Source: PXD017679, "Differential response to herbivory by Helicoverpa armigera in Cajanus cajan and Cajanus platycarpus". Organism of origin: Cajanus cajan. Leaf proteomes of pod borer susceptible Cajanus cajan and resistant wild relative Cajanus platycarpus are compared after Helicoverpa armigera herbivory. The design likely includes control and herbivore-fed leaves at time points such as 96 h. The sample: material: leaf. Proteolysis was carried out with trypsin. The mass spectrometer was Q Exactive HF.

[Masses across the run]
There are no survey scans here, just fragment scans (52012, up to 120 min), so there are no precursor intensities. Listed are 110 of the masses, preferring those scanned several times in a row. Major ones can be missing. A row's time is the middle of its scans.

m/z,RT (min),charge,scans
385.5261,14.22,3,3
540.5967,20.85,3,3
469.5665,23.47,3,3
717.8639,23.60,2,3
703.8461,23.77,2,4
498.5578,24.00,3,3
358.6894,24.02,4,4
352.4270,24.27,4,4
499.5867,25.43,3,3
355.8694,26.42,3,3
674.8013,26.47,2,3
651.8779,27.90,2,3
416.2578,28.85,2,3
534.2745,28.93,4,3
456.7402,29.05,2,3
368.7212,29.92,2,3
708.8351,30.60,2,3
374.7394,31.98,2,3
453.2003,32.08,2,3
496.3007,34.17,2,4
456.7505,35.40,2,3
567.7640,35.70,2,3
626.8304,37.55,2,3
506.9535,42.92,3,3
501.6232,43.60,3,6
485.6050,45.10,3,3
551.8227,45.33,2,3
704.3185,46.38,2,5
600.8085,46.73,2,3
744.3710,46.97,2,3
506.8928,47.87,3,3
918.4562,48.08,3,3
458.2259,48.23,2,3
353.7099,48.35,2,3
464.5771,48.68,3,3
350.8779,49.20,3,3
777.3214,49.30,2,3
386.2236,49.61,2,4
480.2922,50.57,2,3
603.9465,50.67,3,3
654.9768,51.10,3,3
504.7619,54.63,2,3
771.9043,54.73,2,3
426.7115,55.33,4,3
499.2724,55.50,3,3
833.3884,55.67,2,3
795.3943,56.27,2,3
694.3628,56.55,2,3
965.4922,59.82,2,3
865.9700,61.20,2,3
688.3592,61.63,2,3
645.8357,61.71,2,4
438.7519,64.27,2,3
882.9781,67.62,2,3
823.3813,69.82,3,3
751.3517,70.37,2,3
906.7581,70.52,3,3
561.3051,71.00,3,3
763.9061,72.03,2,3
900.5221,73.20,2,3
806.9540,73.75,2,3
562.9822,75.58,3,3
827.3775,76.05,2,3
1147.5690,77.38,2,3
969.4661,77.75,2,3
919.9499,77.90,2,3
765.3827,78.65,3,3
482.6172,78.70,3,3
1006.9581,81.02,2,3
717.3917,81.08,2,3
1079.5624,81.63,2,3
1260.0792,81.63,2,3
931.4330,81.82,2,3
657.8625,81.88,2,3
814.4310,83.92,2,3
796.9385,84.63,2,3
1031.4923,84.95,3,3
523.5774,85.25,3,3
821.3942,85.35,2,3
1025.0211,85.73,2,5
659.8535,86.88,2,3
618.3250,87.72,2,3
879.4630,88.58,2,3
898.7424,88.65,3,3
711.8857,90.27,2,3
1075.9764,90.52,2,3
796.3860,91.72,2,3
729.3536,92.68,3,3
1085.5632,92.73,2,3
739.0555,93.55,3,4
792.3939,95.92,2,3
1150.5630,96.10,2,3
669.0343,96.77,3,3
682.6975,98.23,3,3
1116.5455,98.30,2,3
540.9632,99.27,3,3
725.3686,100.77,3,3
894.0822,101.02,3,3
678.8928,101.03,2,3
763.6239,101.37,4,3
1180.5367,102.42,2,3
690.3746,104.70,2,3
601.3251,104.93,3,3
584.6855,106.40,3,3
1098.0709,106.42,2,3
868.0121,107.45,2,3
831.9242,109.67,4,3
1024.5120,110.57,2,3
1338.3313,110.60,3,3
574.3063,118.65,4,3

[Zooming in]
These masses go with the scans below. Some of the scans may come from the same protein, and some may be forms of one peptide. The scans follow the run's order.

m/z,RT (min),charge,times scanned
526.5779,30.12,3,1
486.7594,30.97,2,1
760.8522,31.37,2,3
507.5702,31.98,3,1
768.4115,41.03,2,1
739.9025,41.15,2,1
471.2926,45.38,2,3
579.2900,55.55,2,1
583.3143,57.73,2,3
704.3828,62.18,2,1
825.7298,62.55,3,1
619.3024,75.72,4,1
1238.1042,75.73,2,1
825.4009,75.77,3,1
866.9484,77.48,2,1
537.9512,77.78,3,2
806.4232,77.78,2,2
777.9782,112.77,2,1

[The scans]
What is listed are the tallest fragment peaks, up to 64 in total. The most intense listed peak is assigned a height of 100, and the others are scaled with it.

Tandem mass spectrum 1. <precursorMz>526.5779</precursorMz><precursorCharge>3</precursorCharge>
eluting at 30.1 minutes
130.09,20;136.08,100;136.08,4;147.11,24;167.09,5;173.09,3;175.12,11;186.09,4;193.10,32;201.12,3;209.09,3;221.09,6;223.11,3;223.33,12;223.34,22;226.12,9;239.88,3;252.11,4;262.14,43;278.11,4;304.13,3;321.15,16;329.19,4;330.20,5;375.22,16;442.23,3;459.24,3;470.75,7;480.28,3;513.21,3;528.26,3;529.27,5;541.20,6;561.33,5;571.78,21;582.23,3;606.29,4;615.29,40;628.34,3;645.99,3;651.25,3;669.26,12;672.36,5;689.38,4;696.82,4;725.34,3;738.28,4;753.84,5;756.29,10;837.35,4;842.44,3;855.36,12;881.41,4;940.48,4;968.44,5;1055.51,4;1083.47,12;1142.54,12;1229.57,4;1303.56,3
Ion assignments: 136.08 = Imm-Y; 262.14 = y2; 615.29 = y11²⁺; 193.10 = GY-CO internal; 147.11 = y1; 571.78 = y10²⁺; 130.09 = y1-NH3; 375.22 = y3; 1142.54 = y10; 470.75 = y8²⁺; 221.09 = GY internal; 753.84 = y14²⁺; 672.36 = y6-NH3; 561.33 = y5; 606.29 = y11-H2O²⁺; 186.09 = b3; 940.48 = y8; 1229.57 = y11; 689.38 = y6; 1055.51 = y9; 278.11 = GGY internal; 252.11 = GH[Carbamidomethyl] internal; 696.82 = y12²⁺; 528.26 = y9²⁺; 725.34 = y13²⁺; 442.23 = y7²⁺
Putative peptide: AGGYSSDGH[Carbamidomethyl]QSVLDK [good]

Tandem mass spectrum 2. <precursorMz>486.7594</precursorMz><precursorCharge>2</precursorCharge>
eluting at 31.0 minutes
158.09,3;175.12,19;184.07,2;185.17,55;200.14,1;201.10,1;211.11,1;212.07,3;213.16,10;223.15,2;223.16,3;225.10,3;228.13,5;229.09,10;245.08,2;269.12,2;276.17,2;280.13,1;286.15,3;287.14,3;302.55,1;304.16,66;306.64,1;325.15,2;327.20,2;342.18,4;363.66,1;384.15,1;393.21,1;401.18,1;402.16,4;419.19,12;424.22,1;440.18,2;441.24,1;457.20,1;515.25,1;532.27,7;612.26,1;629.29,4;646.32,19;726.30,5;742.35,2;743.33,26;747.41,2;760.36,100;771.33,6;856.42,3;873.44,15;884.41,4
Ion assignments: 760.36 = y6; 304.16 = y2; 185.17 = a2; 743.33 = y6-NH3; 175.12 = y1; 646.32 = y5; 873.44 = y7; 419.19 = y3; 229.09 = NN internal; 213.16 = b2; 532.27 = y4; 228.13 = IN internal; 342.18 = INN internal; 629.29 = y5-NH3; 402.16 = y3-NH3; 856.42 = y7-NH3; 287.14 = y2-NH3; 286.15 = y2-H2O; 158.09 = y1-NH3; 742.35 = y6-H2O; 245.08 = DE internal; 327.20 = b3; 515.25 = y4-NH3; 401.18 = y3-H2O; 200.14 = IN-CO internal; 457.20 = NNID internal; 441.24 = b4; 201.10 = NN-CO internal; 424.22 = b4-NH3
Putative peptide: VINNIDER [firm]

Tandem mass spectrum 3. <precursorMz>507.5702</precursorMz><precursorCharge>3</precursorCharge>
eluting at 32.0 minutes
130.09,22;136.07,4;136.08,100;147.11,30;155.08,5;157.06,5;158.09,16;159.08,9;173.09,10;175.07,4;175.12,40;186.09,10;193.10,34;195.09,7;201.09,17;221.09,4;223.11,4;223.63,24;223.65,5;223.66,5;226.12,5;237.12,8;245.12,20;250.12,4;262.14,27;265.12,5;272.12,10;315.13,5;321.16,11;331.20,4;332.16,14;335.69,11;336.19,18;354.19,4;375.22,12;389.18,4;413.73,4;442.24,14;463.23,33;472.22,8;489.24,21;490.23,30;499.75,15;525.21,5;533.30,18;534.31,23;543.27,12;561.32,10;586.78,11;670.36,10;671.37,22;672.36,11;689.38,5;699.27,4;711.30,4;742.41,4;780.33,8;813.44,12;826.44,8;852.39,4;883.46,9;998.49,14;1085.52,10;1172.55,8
Compared with scan 1, this peptide measures about 57.02 Da lighter. Shared peaks include that scan's b3, y1, y2, y3, y5 and y6. Moved by the same mass, divided by the ion's charge: that scan's y7²⁺ to 413.73, y8 to 883.46, y8²⁺ to 442.24, y9 to 998.49, y9²⁺ to 499.75.
Ion assignments: 136.08 = Imm-Y; 193.10 = GY-CO internal; 147.11 = y1; 262.14 = y2; 671.37 = y6-H2O; 130.09 = y1-NH3; 336.19 = y6-H2O²⁺; 158.09 = a3; 499.75 = y9²⁺; 442.24 = y8²⁺; 998.49 = y9; 543.27 = y10²⁺; 375.22 = y3; 586.78 = y11²⁺; 672.36 = y6-NH3; 561.32 = y5; 1085.52 = y10; 186.09 = b3; 883.46 = y8; 826.44 = y7; 1172.55 = y11; 195.09 = GH internal; 689.38 = y6; 157.06 = SS-H2O internal; 413.73 = y7²⁺; 175.07 = SS internal; 221.09 = GY internal
Putative peptide: AGGYSSDGHQSVLDK [firm]

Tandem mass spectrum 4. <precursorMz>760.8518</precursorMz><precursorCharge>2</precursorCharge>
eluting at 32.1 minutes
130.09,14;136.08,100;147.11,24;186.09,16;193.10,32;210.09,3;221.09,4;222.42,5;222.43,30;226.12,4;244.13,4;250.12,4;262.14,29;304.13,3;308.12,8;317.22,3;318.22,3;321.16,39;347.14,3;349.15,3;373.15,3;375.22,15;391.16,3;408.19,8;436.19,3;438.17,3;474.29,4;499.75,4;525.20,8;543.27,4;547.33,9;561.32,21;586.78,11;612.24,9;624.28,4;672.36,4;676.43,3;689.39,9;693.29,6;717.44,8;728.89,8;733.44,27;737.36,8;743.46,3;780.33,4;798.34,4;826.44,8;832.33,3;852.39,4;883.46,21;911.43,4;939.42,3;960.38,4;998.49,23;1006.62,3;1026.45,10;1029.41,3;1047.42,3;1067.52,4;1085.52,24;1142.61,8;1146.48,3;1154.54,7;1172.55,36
The same neutral mass as scan 3, at another charge and at about the same time. Shared peaks include that scan's y7, y8, y9, y9²⁺, y10, y10²⁺, y11 and y11²⁺.
Ion assignments: 136.08 = Imm-Y; 321.16 = a4; 1172.55 = y11; 193.10 = GY-CO internal; 262.14 = y2; 147.11 = y1; 1085.52 = y10; 998.49 = y9; 883.46 = y8; 561.32 = y5; 186.09 = b3; 375.22 = y3; 130.09 = y1-NH3; 586.78 = y11²⁺; 689.39 = y6; 826.44 = y7; 308.12 = GYS internal; 408.19 = a5; 1154.54 = y11-H2O; 672.36 = y6-NH3; 499.75 = y9²⁺; 1067.52 = y10-H2O; 543.27 = y10²⁺; 244.13 = y2-H2O; 221.09 = GY internal; 474.29 = y4; 960.38 = b10; 1146.48 = b12; 438.17 = DGHQ internal; 1029.41 = b11-H2O; 436.19 = b5; 349.15 = b4; 1047.42 = b11; 832.33 = b9
Putative peptide: AGGYSSDGHQSVLDK [firm]

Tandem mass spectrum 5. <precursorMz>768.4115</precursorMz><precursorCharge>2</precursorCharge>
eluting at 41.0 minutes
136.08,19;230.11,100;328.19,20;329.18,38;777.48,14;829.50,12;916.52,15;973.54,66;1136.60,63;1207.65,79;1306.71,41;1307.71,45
Ion assignments: 230.11 = b2; 1207.65 = y10; 973.54 = y8; 1136.60 = y9; 1307.71 = y11 iso1; 1306.71 = y11; 329.18 = b3; 136.08 = Imm-Y; 916.52 = y7; 829.50 = y6
Putative peptide: TQVAYGSK[Carbamidomethyl]NEIIR [fair]; or TQVAYGSKNE[Carbamidomethyl]IIR [speculative]

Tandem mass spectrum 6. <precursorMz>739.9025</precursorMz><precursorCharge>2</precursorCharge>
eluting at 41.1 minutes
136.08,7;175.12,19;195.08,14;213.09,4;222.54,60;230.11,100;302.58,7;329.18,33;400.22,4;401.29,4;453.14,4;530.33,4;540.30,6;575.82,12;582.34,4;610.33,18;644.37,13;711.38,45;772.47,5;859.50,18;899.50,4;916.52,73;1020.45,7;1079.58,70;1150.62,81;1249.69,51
Ion assignments: 230.11 = b2; 1150.62 = y10; 916.52 = y8; 1079.58 = y9; 1249.69 = y11; 329.18 = b3; 175.12 = y1; 859.50 = y7; 644.37 = y5; 575.82 = y10²⁺; 136.08 = Imm-Y; 540.30 = y9²⁺; 772.47 = y6; 899.50 = y8-NH3; 530.33 = y4; 400.22 = b4; 401.29 = y3; 213.09 = b2-NH3
Putative peptide: TQVAYGSKNEIIR [firm]

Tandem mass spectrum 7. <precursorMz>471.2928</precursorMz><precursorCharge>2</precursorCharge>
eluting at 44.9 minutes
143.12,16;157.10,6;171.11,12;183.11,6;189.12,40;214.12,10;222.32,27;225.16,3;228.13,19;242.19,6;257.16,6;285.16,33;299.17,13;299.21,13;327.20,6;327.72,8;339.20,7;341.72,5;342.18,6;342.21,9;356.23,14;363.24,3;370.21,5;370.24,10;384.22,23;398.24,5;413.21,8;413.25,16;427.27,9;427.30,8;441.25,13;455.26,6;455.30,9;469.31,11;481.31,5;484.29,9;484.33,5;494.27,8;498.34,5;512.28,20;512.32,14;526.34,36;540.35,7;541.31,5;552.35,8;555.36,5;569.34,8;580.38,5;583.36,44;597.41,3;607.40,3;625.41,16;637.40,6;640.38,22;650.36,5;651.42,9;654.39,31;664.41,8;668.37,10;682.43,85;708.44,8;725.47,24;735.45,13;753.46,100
Ion assignments: 753.46 = b9; 682.43 = b8; 189.12 = y2; 526.34 = b6; 285.16 = GGVA internal; 725.47 = a9; 228.13 = GVA internal; 625.41 = b7; 356.23 = b4; 735.45 = b9-H2O; 299.17 = y4-H2O; 299.21 = b3; 171.11 = y2-H2O; 214.12 = GGV internal; 455.30 = b5; 342.21 = KGGV internal; 664.41 = b8-H2O; 427.30 = a5; 339.20 = b4-NH3; 242.19 = b2; 327.20 = GVAV internal; 341.72 = b8²⁺; 498.34 = a6; 225.16 = b2-NH3; 607.40 = b7-H2O
Putative peptide: LKGGVAVGAVA [firm]

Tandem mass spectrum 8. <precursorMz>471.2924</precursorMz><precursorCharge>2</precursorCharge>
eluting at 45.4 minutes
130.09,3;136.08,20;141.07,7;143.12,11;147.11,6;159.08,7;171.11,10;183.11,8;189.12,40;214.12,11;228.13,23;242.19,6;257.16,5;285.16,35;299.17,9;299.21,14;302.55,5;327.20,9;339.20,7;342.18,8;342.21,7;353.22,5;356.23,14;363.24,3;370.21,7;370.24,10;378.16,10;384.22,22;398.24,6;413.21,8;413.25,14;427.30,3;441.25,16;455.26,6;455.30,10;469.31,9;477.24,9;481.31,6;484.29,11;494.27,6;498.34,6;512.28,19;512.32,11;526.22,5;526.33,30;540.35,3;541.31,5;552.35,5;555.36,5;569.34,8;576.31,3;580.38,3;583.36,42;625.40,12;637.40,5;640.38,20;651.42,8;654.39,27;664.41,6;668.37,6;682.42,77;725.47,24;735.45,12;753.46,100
The same precursor as scan 7. Shared peaks include scan 7's b3, b4, b5, b6, b7, b8, b9 and y2.
Ion assignments: 753.46 = b9; 682.42 = b8; 189.12 = y2; 285.16 = GGVA internal; 526.33 = b6; 725.47 = a9; 228.13 = GVA internal; 356.23 = b4; 299.21 = b3; 735.45 = b9-H2O; 625.40 = b7; 214.12 = GGV internal; 455.30 = b5; 171.11 = y2-H2O; 327.20 = GVAV internal; 299.17 = y4-H2O; 339.20 = b4-NH3; 342.21 = KGGV internal; 242.19 = b2; 664.41 = b8-H2O; 498.34 = a6; 427.30 = a5
Putative peptide: LKGGVAVGAVA [firm]

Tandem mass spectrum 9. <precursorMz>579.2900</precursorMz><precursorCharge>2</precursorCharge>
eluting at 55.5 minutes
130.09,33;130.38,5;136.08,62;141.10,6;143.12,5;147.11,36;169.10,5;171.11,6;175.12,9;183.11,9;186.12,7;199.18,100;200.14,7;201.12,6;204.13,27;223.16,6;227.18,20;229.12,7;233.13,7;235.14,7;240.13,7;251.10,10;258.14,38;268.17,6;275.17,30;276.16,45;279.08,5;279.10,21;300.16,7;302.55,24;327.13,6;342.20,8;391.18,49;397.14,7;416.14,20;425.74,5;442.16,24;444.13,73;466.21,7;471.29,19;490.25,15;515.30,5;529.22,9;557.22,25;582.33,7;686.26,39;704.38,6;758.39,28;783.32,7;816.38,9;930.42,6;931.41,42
Ion assignments: 199.18 = a2; 136.08 = Imm-Y; 391.18 = y3; 276.16 = y2; 931.41 = y7; 258.14 = y2-H2O; 147.11 = y1; 130.09 = y1-NH3; 442.16 = DYY internal; 279.10 = DY internal; 227.18 = b2; 490.25 = y4; 251.10 = DY-CO internal; 816.38 = y6; 342.20 = b3; 229.12 = ID internal; 466.21 = y7²⁺; 201.12 = ID-CO internal; 327.13 = YY internal
Putative peptide: LIDYYVN[Deamidated]EK [firm]

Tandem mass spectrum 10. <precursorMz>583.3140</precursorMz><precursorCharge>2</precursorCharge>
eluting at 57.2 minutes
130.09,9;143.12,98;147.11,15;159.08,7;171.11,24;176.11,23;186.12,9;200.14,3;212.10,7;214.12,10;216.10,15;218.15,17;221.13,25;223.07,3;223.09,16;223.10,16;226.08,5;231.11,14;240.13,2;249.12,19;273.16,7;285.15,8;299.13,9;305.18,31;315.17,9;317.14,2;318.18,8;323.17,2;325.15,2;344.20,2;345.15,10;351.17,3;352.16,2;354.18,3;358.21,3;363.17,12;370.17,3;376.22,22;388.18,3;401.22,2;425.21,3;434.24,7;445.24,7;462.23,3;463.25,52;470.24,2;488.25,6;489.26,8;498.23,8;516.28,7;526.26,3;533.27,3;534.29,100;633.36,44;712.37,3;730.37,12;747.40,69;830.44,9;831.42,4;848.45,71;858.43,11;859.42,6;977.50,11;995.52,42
Ion assignments: 534.29 = y6; 143.12 = a2; 848.45 = y9; 747.40 = y8; 463.25 = y5; 633.36 = y7; 995.52 = y10; 305.18 = y3; 221.13 = FT-CO internal; 171.11 = b2; 376.22 = y4; 249.12 = FT internal; 218.15 = y2; 147.11 = y1; 216.10 = TN internal; 231.11 = FT-H2O internal; 363.17 = FTN internal; 730.37 = y8-NH3; 977.50 = y10-H2O; 345.15 = FTN-H2O internal; 214.12 = NV internal; 186.12 = NV-CO internal; 830.44 = y9-H2O; 130.09 = y1-NH3; 315.17 = TNV internal; 489.26 = y10-H2O²⁺; 318.18 = b3; 285.15 = NVA internal; 516.28 = y6-H2O; 445.24 = y5-H2O; 159.08 = AS internal; 831.42 = y9-NH3; 462.23 = FTNV internal; 533.27 = b5; 358.21 = y4-H2O; 200.14 = y2-H2O; 401.22 = b4-H2O; 317.14 = ASAS internal
Putative peptide: GIFTNVASASAK [firm]

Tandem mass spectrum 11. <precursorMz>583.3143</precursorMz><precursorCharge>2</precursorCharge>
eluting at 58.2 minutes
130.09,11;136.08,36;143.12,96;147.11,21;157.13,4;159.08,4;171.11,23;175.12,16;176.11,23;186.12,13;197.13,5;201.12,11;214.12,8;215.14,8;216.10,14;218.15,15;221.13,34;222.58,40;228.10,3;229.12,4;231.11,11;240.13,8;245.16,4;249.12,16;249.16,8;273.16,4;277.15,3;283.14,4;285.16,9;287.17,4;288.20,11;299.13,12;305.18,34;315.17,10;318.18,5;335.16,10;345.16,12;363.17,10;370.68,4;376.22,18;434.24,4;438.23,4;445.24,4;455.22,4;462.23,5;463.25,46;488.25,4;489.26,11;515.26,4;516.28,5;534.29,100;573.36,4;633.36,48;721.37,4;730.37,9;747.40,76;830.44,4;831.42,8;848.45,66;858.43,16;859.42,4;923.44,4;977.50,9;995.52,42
Same precursor as scan 10. Shared peaks include that scan's y3, y4, y5, y6, y7, y8, y9 and y10.
Ion assignments: 534.29 = y6; 143.12 = a2; 747.40 = y8; 848.45 = y9; 633.36 = y7; 463.25 = y5; 995.52 = y10; 221.13 = FT-CO internal; 305.18 = y3; 171.11 = b2; 147.11 = y1; 376.22 = y4; 249.12 = FT internal; 218.15 = y2; 216.10 = TN internal; 186.12 = NV-CO internal; 345.16 = FTN-H2O internal; 130.09 = y1-NH3; 201.12 = y2-NH3; 489.26 = y10-H2O²⁺; 231.11 = FT-H2O internal; 315.17 = TNV internal; 363.17 = FTN internal; 730.37 = y8-NH3; 977.50 = y10-H2O; 285.16 = NVA internal; 831.42 = y9-NH3; 214.12 = NV internal; 516.28 = y6-H2O; 462.23 = FTNV internal; 318.18 = b3; 445.24 = y5-H2O; 515.26 = b5-H2O; 159.08 = AS internal; 830.44 = y9-H2O; 287.17 = y3-H2O
Putative peptide: GIFTNVASASAK [firm]

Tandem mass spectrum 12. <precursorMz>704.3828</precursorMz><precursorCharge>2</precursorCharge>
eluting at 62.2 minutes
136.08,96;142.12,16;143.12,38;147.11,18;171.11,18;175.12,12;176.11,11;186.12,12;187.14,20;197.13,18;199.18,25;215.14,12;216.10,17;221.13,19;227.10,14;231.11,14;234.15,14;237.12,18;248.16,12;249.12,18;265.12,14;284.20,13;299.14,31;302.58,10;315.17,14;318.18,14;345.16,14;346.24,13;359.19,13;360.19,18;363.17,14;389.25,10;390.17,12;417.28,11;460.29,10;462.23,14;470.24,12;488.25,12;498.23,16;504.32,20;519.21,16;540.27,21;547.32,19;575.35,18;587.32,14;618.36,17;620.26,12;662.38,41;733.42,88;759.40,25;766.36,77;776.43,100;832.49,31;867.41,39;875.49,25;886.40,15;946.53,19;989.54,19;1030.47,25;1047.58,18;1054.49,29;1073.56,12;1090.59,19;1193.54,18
Ion assignments: no ion series assigned
Putative peptide: no confident match

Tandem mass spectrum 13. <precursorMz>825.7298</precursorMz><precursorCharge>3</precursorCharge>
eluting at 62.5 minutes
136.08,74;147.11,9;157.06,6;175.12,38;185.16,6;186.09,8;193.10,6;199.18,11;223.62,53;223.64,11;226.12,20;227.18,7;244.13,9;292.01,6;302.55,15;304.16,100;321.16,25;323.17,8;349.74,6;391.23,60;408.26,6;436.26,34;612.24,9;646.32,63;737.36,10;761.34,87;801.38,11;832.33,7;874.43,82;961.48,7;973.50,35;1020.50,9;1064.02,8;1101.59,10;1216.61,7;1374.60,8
Compared with scan 1, this peptide measures about 897.46 Da heavier. Shared peaks include scan 1's b3. Shifted by that mass, divided by the ion's charge: that scan's y10²⁺ to 1020.50 (y18²⁺ here), y11²⁺ to 1064.02 (y19²⁺ here).
Ion assignments: 304.16 = y2; 761.34 = y6; 874.43 = y7; 136.08 = Imm-Y; 646.32 = y5; 175.12 = y1; 973.50 = y8; 801.38 = b16²⁺; 1101.59 = y9; 1020.50 = y18²⁺; 244.13 = DK internal; 1064.02 = y19²⁺; 1374.60 = b14; 186.09 = b3; 1216.61 = y10; 832.33 = b9
Putative peptide: AGGYSSDGHQSVLDKVIN[Deamidated]NIDER [firm]

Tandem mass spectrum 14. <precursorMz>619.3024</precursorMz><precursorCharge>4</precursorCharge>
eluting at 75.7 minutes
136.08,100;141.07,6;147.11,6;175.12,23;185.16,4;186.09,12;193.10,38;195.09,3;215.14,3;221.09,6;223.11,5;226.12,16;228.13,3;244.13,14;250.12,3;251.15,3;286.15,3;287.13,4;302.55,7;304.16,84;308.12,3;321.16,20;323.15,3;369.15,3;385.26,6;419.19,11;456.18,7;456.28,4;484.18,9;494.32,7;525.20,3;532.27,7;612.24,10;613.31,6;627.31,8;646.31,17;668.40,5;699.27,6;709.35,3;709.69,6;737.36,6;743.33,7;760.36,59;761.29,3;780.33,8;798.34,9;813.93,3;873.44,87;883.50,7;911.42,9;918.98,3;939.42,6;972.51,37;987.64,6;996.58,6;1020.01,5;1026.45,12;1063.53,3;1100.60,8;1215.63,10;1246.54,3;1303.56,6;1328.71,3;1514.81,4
Relative to scan 13, this peptide measures about 0.99 Da lighter. Recurring here: scan 13's b3, y1, y2 and y5. Moved by the same mass: scan 13's y6 to 760.36, y7 to 873.44, y8 to 972.51, y9 to 1100.60, y10 to 1215.63.
Ion assignments: 136.08 = Imm-Y; 873.44 = y7; 304.16 = y2; 760.36 = y6; 193.10 = GY-CO internal; 972.51 = y8; 175.12 = y1; 646.31 = y5; 244.13 = DK internal; 186.09 = b3; 419.19 = y3; 1215.63 = y10; 1100.60 = y9; 743.33 = y6-NH3; 532.27 = y4; 709.69 = y19³⁺ iso1; 221.09 = GY internal; 1020.01 = y18²⁺; 456.28 = VLDK internal; 287.13 = y2-NH3; 1514.81 = y13; 308.12 = GYS internal; 709.35 = y19³⁺; 1063.53 = y19²⁺; 918.98 = y16²⁺; 195.09 = GH internal; 1328.71 = y11; 286.15 = y2-H2O; 228.13 = IN internal; 323.15 = GHQ internal
Putative peptide: AGGYSSDGHQSVLDKVINNIDER [firm]

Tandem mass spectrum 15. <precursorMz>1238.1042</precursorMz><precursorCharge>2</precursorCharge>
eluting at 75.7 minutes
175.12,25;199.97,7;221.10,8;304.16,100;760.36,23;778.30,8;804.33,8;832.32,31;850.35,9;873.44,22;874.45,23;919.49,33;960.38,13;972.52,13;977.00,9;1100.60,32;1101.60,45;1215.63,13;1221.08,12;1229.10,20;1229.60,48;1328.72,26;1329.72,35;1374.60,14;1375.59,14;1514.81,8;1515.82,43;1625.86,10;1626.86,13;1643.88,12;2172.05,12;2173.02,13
Ion assignments: 304.16 = y2; 1229.60 = precursor-NH3²⁺ iso1; 1101.60 = y9 iso1; 1515.82 = y13 iso1; 1329.72 = y11 iso1; 1100.60 = y9; 832.32 = b9; 1328.72 = y11; 175.12 = y1; 760.36 = y6; 874.45 = y7 iso1; 873.44 = y7; 1229.10 = precursor-NH3²⁺; 1375.59 = b14 iso1; 1374.60 = b14; 972.52 = y8; 1626.86 = y14-NH3 iso1; 960.38 = b10; 1215.63 = y10; 1625.86 = y14-NH3; 1514.81 = y13; 804.33 = a9
Putative peptide: AGGYSSDGHQSVLDKVINNIDER via the M+1 peak [good]

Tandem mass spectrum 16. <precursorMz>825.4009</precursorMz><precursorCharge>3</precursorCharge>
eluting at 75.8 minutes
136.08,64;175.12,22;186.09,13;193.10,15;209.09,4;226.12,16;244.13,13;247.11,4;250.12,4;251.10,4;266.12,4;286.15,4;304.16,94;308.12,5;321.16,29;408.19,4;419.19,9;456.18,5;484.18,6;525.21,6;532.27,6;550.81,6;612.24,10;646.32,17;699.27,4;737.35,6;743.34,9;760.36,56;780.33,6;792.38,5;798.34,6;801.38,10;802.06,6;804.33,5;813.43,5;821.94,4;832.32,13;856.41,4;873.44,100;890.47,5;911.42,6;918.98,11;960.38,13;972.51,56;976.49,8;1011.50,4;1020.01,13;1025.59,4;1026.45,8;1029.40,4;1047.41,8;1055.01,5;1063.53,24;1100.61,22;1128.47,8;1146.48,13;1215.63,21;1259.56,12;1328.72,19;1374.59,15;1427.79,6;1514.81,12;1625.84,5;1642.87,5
Same neutral mass as scan 14, in a different charge state and at about the same time. Shared peaks include scan 14's y8, y9, y10, y11, y13, y16²⁺, y18²⁺ and y19²⁺.
Ion assignments: 873.44 = y7; 304.16 = y2; 136.08 = Imm-Y; 972.51 = y8; 760.36 = y6; 1063.53 = y19²⁺; 1100.61 = y9; 175.12 = y1; 1215.63 = y10; 1328.72 = y11; 646.32 = y5; 1374.59 = b14; 1146.48 = b12; 1020.01 = y18²⁺; 244.13 = DK internal; 186.09 = b3; 832.32 = b9; 960.38 = b10; 1514.81 = y13; 1259.56 = b13; 918.98 = y16²⁺; 801.38 = b16²⁺; 743.34 = y6-NH3; 419.19 = y3; 1128.47 = b12-H2O; 1047.41 = b11; 976.49 = y17²⁺; 550.81 = y9²⁺; 532.27 = y4; 1427.79 = y12; 1055.01 = y19-NH3²⁺; 792.38 = b16-H2O²⁺; 308.12 = GYS internal; 1625.84 = y14-NH3; 813.43 = y14-NH3²⁺; 1642.87 = y14; 890.47 = y15²⁺; 804.33 = a9; 251.10 = YS internal; 1011.50 = y18-NH3²⁺; 856.41 = y7-NH3; 266.12 = HQ internal; 821.94 = y14²⁺; 1029.40 = b11-H2O; 286.15 = y2-H2O
Putative peptide: AGGYSSDGHQSVLDKVINNIDER [firm]

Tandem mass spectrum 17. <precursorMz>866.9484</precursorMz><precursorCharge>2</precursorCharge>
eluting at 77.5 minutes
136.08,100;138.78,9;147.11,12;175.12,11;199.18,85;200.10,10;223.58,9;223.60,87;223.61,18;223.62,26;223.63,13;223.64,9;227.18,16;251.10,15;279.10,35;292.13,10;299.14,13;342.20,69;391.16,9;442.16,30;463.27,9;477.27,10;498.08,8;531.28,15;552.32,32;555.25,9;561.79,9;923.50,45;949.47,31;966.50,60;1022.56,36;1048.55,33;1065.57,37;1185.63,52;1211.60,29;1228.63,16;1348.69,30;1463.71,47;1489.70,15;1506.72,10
Relative to scan 9, this peptide measures about 575.32 Da heavier. Recurring here: scan 9's b2 and b3. Moved by the same mass: scan 9's y3 to 966.50 (y7 here), y4 to 1065.57 (y8 here), y7 to 1506.72 (y11 here).
Ion assignments: 136.08 = Imm-Y; 199.18 = a2; 342.20 = b3; 966.50 = y7; 1065.57 = y8; 279.10 = DY internal; 1048.55 = y8-NH3; 552.32 = y4; 949.47 = y7-NH3; 442.16 = DYY internal; 1211.60 = y9-NH3; 227.18 = b2; 1228.63 = y9; 251.10 = DY-CO internal; 1489.70 = y11-NH3; 175.12 = y1; 1506.72 = y11; 555.25 = IDYY internal
Putative peptide: LIDYYVNEK[Carbamyl]YTLR [good]

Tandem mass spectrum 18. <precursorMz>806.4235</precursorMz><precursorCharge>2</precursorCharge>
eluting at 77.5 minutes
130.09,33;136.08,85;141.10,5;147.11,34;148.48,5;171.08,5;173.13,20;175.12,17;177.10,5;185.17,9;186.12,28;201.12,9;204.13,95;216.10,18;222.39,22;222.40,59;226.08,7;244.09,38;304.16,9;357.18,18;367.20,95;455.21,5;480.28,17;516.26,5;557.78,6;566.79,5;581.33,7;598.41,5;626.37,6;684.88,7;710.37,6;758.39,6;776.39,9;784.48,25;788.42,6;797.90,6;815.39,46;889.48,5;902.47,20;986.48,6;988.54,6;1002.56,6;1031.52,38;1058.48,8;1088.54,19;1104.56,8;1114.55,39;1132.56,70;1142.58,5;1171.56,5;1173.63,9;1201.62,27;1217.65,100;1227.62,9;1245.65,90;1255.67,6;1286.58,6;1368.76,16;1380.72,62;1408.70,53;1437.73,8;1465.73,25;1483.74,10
Ion assignments: 1217.65 = a10; 204.13 = y2; 367.20 = y3; 1245.65 = b10; 136.08 = Imm-Y; 1132.56 = b9; 1380.72 = a11; 1408.70 = b11; 1114.55 = b9-H2O; 1031.52 = b8; 244.09 = b2; 147.11 = y1; 130.09 = y1-NH3; 186.12 = y2-H2O; 1465.73 = b12; 902.47 = b7; 357.18 = b3; 216.10 = a2; 480.28 = y4; 1368.76 = y11; 1104.56 = a9; 226.08 = b2-H2O; 684.88 = y11²⁺; 581.33 = y5; 557.78 = b9-H2O²⁺; 797.90 = precursor-NH3²⁺; 626.37 = b5; 986.48 = y8; 1255.67 = y10; 710.37 = y6; 1142.58 = y9; 566.79 = b9²⁺; 516.26 = b8²⁺
Putative peptide: NEIIRFEETLYGK [firm]

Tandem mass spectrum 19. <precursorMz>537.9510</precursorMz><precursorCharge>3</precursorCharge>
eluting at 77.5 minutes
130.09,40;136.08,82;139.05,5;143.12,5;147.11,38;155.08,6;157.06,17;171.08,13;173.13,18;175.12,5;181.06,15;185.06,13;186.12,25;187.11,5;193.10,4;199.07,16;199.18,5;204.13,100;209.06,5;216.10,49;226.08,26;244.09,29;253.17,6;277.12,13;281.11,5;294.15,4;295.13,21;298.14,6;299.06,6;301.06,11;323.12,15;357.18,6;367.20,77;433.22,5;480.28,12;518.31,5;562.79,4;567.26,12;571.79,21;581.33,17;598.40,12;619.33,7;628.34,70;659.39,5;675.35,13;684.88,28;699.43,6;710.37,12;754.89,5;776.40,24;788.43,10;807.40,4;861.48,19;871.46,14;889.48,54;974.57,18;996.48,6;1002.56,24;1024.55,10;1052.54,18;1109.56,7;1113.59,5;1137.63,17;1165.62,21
Same neutral mass as scan 18, at another charge and at about the same time. The peaks in common include that scan's b3, y1, y2, y3, y4, y5, y6 and y11²⁺.
Ion assignments: 204.13 = y2; 136.08 = Imm-Y; 367.20 = y3; 628.34 = y10²⁺; 216.10 = a2; 130.09 = y1-NH3; 147.11 = y1; 244.09 = b2; 684.88 = y11²⁺; 226.08 = b2-H2O; 186.12 = y2-H2O; 571.79 = y9²⁺; 581.33 = y5; 277.12 = FE internal; 480.28 = y4; 710.37 = y6; 619.33 = y10-H2O²⁺; 357.18 = b3; 187.11 = y2-NH3; 433.22 = RFE internal; 562.79 = y9-H2O²⁺
Putative peptide: NEIIRFEETLYGK [firm]

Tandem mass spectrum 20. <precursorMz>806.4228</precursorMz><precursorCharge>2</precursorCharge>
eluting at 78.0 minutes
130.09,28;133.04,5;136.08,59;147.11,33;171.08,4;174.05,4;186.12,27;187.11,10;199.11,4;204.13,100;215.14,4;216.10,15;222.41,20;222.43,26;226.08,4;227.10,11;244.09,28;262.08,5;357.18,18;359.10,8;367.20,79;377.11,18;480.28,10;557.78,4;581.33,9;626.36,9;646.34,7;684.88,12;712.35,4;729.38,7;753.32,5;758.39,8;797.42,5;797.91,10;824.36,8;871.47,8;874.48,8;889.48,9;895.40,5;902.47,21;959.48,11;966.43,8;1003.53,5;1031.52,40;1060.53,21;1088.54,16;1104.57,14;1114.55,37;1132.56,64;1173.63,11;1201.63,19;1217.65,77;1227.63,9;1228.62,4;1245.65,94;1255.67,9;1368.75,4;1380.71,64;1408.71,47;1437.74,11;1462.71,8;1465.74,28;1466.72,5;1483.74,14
The same neutral mass as scan 19, at another charge. Recurring here: scan 19's b2, b3, y1, y2, y3, y4, y5 and y11²⁺.
Ion assignments: 204.13 = y2; 1245.65 = b10; 367.20 = y3; 1217.65 = a10; 1380.71 = a11; 1132.56 = b9; 136.08 = Imm-Y; 1408.71 = b11; 1031.52 = b8; 1114.55 = b9-H2O; 147.11 = y1; 1465.74 = b12; 244.09 = b2; 130.09 = y1-NH3; 186.12 = y2-H2O; 902.47 = b7; 357.18 = b3; 216.10 = a2; 1104.57 = a9; 684.88 = y11²⁺; 1437.74 = a12; 187.11 = y2-NH3; 797.91 = precursor-NH3²⁺; 480.28 = y4; 1227.63 = b10-H2O; 581.33 = y5; 626.36 = b5; 1255.67 = y10; 1003.53 = a8; 797.42 = precursor-H2O²⁺; 226.08 = b2-H2O; 215.14 = TL internal; 1228.62 = b10-NH3; 1368.75 = y11; 557.78 = b9-H2O²⁺
Putative peptide: NEIIRFEETLYGK [firm]

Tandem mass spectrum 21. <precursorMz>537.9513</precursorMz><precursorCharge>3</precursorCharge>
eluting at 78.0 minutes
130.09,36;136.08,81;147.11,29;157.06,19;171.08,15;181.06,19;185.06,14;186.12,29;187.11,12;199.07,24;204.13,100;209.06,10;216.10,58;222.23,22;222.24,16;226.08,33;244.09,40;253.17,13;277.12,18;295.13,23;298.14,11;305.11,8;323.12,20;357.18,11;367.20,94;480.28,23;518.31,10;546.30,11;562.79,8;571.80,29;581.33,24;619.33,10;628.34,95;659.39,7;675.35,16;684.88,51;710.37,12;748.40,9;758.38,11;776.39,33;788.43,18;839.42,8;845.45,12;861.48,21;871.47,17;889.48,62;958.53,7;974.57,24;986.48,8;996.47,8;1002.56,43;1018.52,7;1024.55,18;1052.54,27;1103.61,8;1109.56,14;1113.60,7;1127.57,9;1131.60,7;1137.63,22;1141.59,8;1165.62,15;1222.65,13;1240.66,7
The same neutral mass as scan 18, at another charge. Shared peaks include scan 18's y1, y2, y3, y4, y5, y6, y8 and y11²⁺.
Ion assignments: 204.13 = y2; 628.34 = y10²⁺; 367.20 = y3; 136.08 = Imm-Y; 216.10 = a2; 684.88 = y11²⁺; 244.09 = b2; 130.09 = y1-NH3; 226.08 = b2-H2O; 147.11 = y1; 186.12 = y2-H2O; 571.80 = y9²⁺; 581.33 = y5; 480.28 = y4; 277.12 = FE internal; 710.37 = y6; 187.11 = y2-NH3; 357.18 = b3; 546.30 = IRFE internal; 619.33 = y10-H2O²⁺; 562.79 = y9-H2O²⁺; 839.42 = y7; 986.48 = y8
Putative peptide: NEIIRFEETLYGK [firm]

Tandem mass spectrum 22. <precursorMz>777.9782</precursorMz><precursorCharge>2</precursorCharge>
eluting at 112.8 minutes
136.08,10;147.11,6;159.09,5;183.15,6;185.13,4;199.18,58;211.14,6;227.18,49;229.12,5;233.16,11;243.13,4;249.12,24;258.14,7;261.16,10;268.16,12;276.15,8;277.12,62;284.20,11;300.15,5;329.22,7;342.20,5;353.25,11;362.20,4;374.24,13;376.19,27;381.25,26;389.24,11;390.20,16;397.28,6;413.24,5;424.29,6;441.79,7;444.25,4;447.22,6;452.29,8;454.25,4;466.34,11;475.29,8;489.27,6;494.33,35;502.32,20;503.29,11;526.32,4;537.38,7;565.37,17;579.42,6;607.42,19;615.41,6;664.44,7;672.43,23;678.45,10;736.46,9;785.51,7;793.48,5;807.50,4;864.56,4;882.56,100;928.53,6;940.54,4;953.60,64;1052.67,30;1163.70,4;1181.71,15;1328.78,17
Ion assignments: 882.56 = y8; 953.60 = y9; 277.12 = FE internal; 199.18 = a2; 227.18 = b2; 494.33 = PLGLL internal; 1052.67 = y10; 376.19 = FEV internal; 381.25 = VAPL internal; 249.12 = FE-CO internal; 672.43 = y6; 502.32 = y4; 607.42 = PLGLLI internal; 1328.78 = y12; 390.20 = LFE internal; 1181.71 = y11; 374.24 = b3; 268.16 = VAP internal; 503.29 = b4; 389.24 = y3; 284.20 = LGL internal; 233.16 = LF-CO internal; 261.16 = LF internal; 276.15 = y2; 475.29 = a4; 258.14 = y2-H2O; 441.79 = y8²⁺; 785.51 = y7; 183.15 = PL-CO internal; 489.27 = LFEV internal; 615.41 = y5; 211.14 = PL internal; 397.28 = LGLL internal; 147.11 = y1; 447.22 = FEVA internal; 300.15 = EVA internal; 229.12 = EV internal; 243.13 = IE internal; 940.54 = b9; 864.56 = y8-H2O; 1163.70 = y11-H2O
Putative peptide: LLFEVAPLGLLIEK [firm]

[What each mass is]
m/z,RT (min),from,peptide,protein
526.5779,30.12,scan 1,AGGYSSDGH[Carbamidomethyl]QSVLDK,"Sedoheptulose-1,7-bisphosphatase, chloroplastic (A0A151U993)"
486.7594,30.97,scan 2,VINNIDER,"Sedoheptulose-1,7-bisphosphatase, chloroplastic (A0A151U993)"
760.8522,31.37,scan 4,AGGYSSDGHQSVLDK,"Sedoheptulose-1,7-bisphosphatase, chloroplastic (A0A151U993)"
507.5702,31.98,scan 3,AGGYSSDGHQSVLDK,"Sedoheptulose-1,7-bisphosphatase, chloroplastic (A0A151U993)"
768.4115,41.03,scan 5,TQVAYGSK[Carbamidomethyl]NEIIR (uncertain),"Sedoheptulose-1,7-bisphosphatase, chloroplastic (A0A151U993), if the peptide is right"
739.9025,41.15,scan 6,TQVAYGSKNEIIR,"Sedoheptulose-1,7-bisphosphatase, chloroplastic (A0A151U993)"
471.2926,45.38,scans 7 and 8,LKGGVAVGAVA,"Sedoheptulose-1,7-bisphosphatase, chloroplastic (A0A151U993)"
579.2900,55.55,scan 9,LIDYYVN[Deamidated]EK,"Sedoheptulose-1,7-bisphosphatase, chloroplastic (A0A151U993)"
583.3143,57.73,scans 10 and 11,GIFTNVASASAK,"Sedoheptulose-1,7-bisphosphatase, chloroplastic (A0A151U993)"
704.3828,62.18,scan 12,not assigned,-
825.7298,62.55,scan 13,AGGYSSDGHQSVLDKVIN[Deamidated]NIDER,"Sedoheptulose-1,7-bisphosphatase, chloroplastic (A0A151U993)"
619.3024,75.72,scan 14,AGGYSSDGHQSVLDKVINNIDER,"Sedoheptulose-1,7-bisphosphatase, chloroplastic (A0A151U993)"
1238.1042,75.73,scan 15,AGGYSSDGHQSVLDKVINNIDER via the M+1 peak,"Sedoheptulose-1,7-bisphosphatase, chloroplastic (A0A151U993)"
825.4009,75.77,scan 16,AGGYSSDGHQSVLDKVINNIDER,"Sedoheptulose-1,7-bisphosphatase, chloroplastic (A0A151U993)"
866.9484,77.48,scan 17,LIDYYVNEK[Carbamyl]YTLR,"Sedoheptulose-1,7-bisphosphatase, chloroplastic (A0A151U993)"
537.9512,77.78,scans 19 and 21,NEIIRFEETLYGK,"Sedoheptulose-1,7-bisphosphatase, chloroplastic (A0A151U993)"
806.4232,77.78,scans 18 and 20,NEIIRFEETLYGK,"Sedoheptulose-1,7-bisphosphatase, chloroplastic (A0A151U993)"
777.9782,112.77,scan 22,LLFEVAPLGLLIEK,"Sedoheptulose-1,7-bisphosphatase, chloroplastic (A0A151U993)"

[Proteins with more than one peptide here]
- Scans 1, 2, 3, 4, 6, 7, 8, 9, 10, 11, 13, 14, 15, 16, 17, 18, 19, 20, 21 and 22: 10 peptides of Sedoheptulose-1,7-bisphosphatase, chloroplastic (KK1_020103, A0A151U993). These scans cover residues 271-283, 301-312, 317-374 and 377-387 of its 387 residues. Scan 5 may belong here too.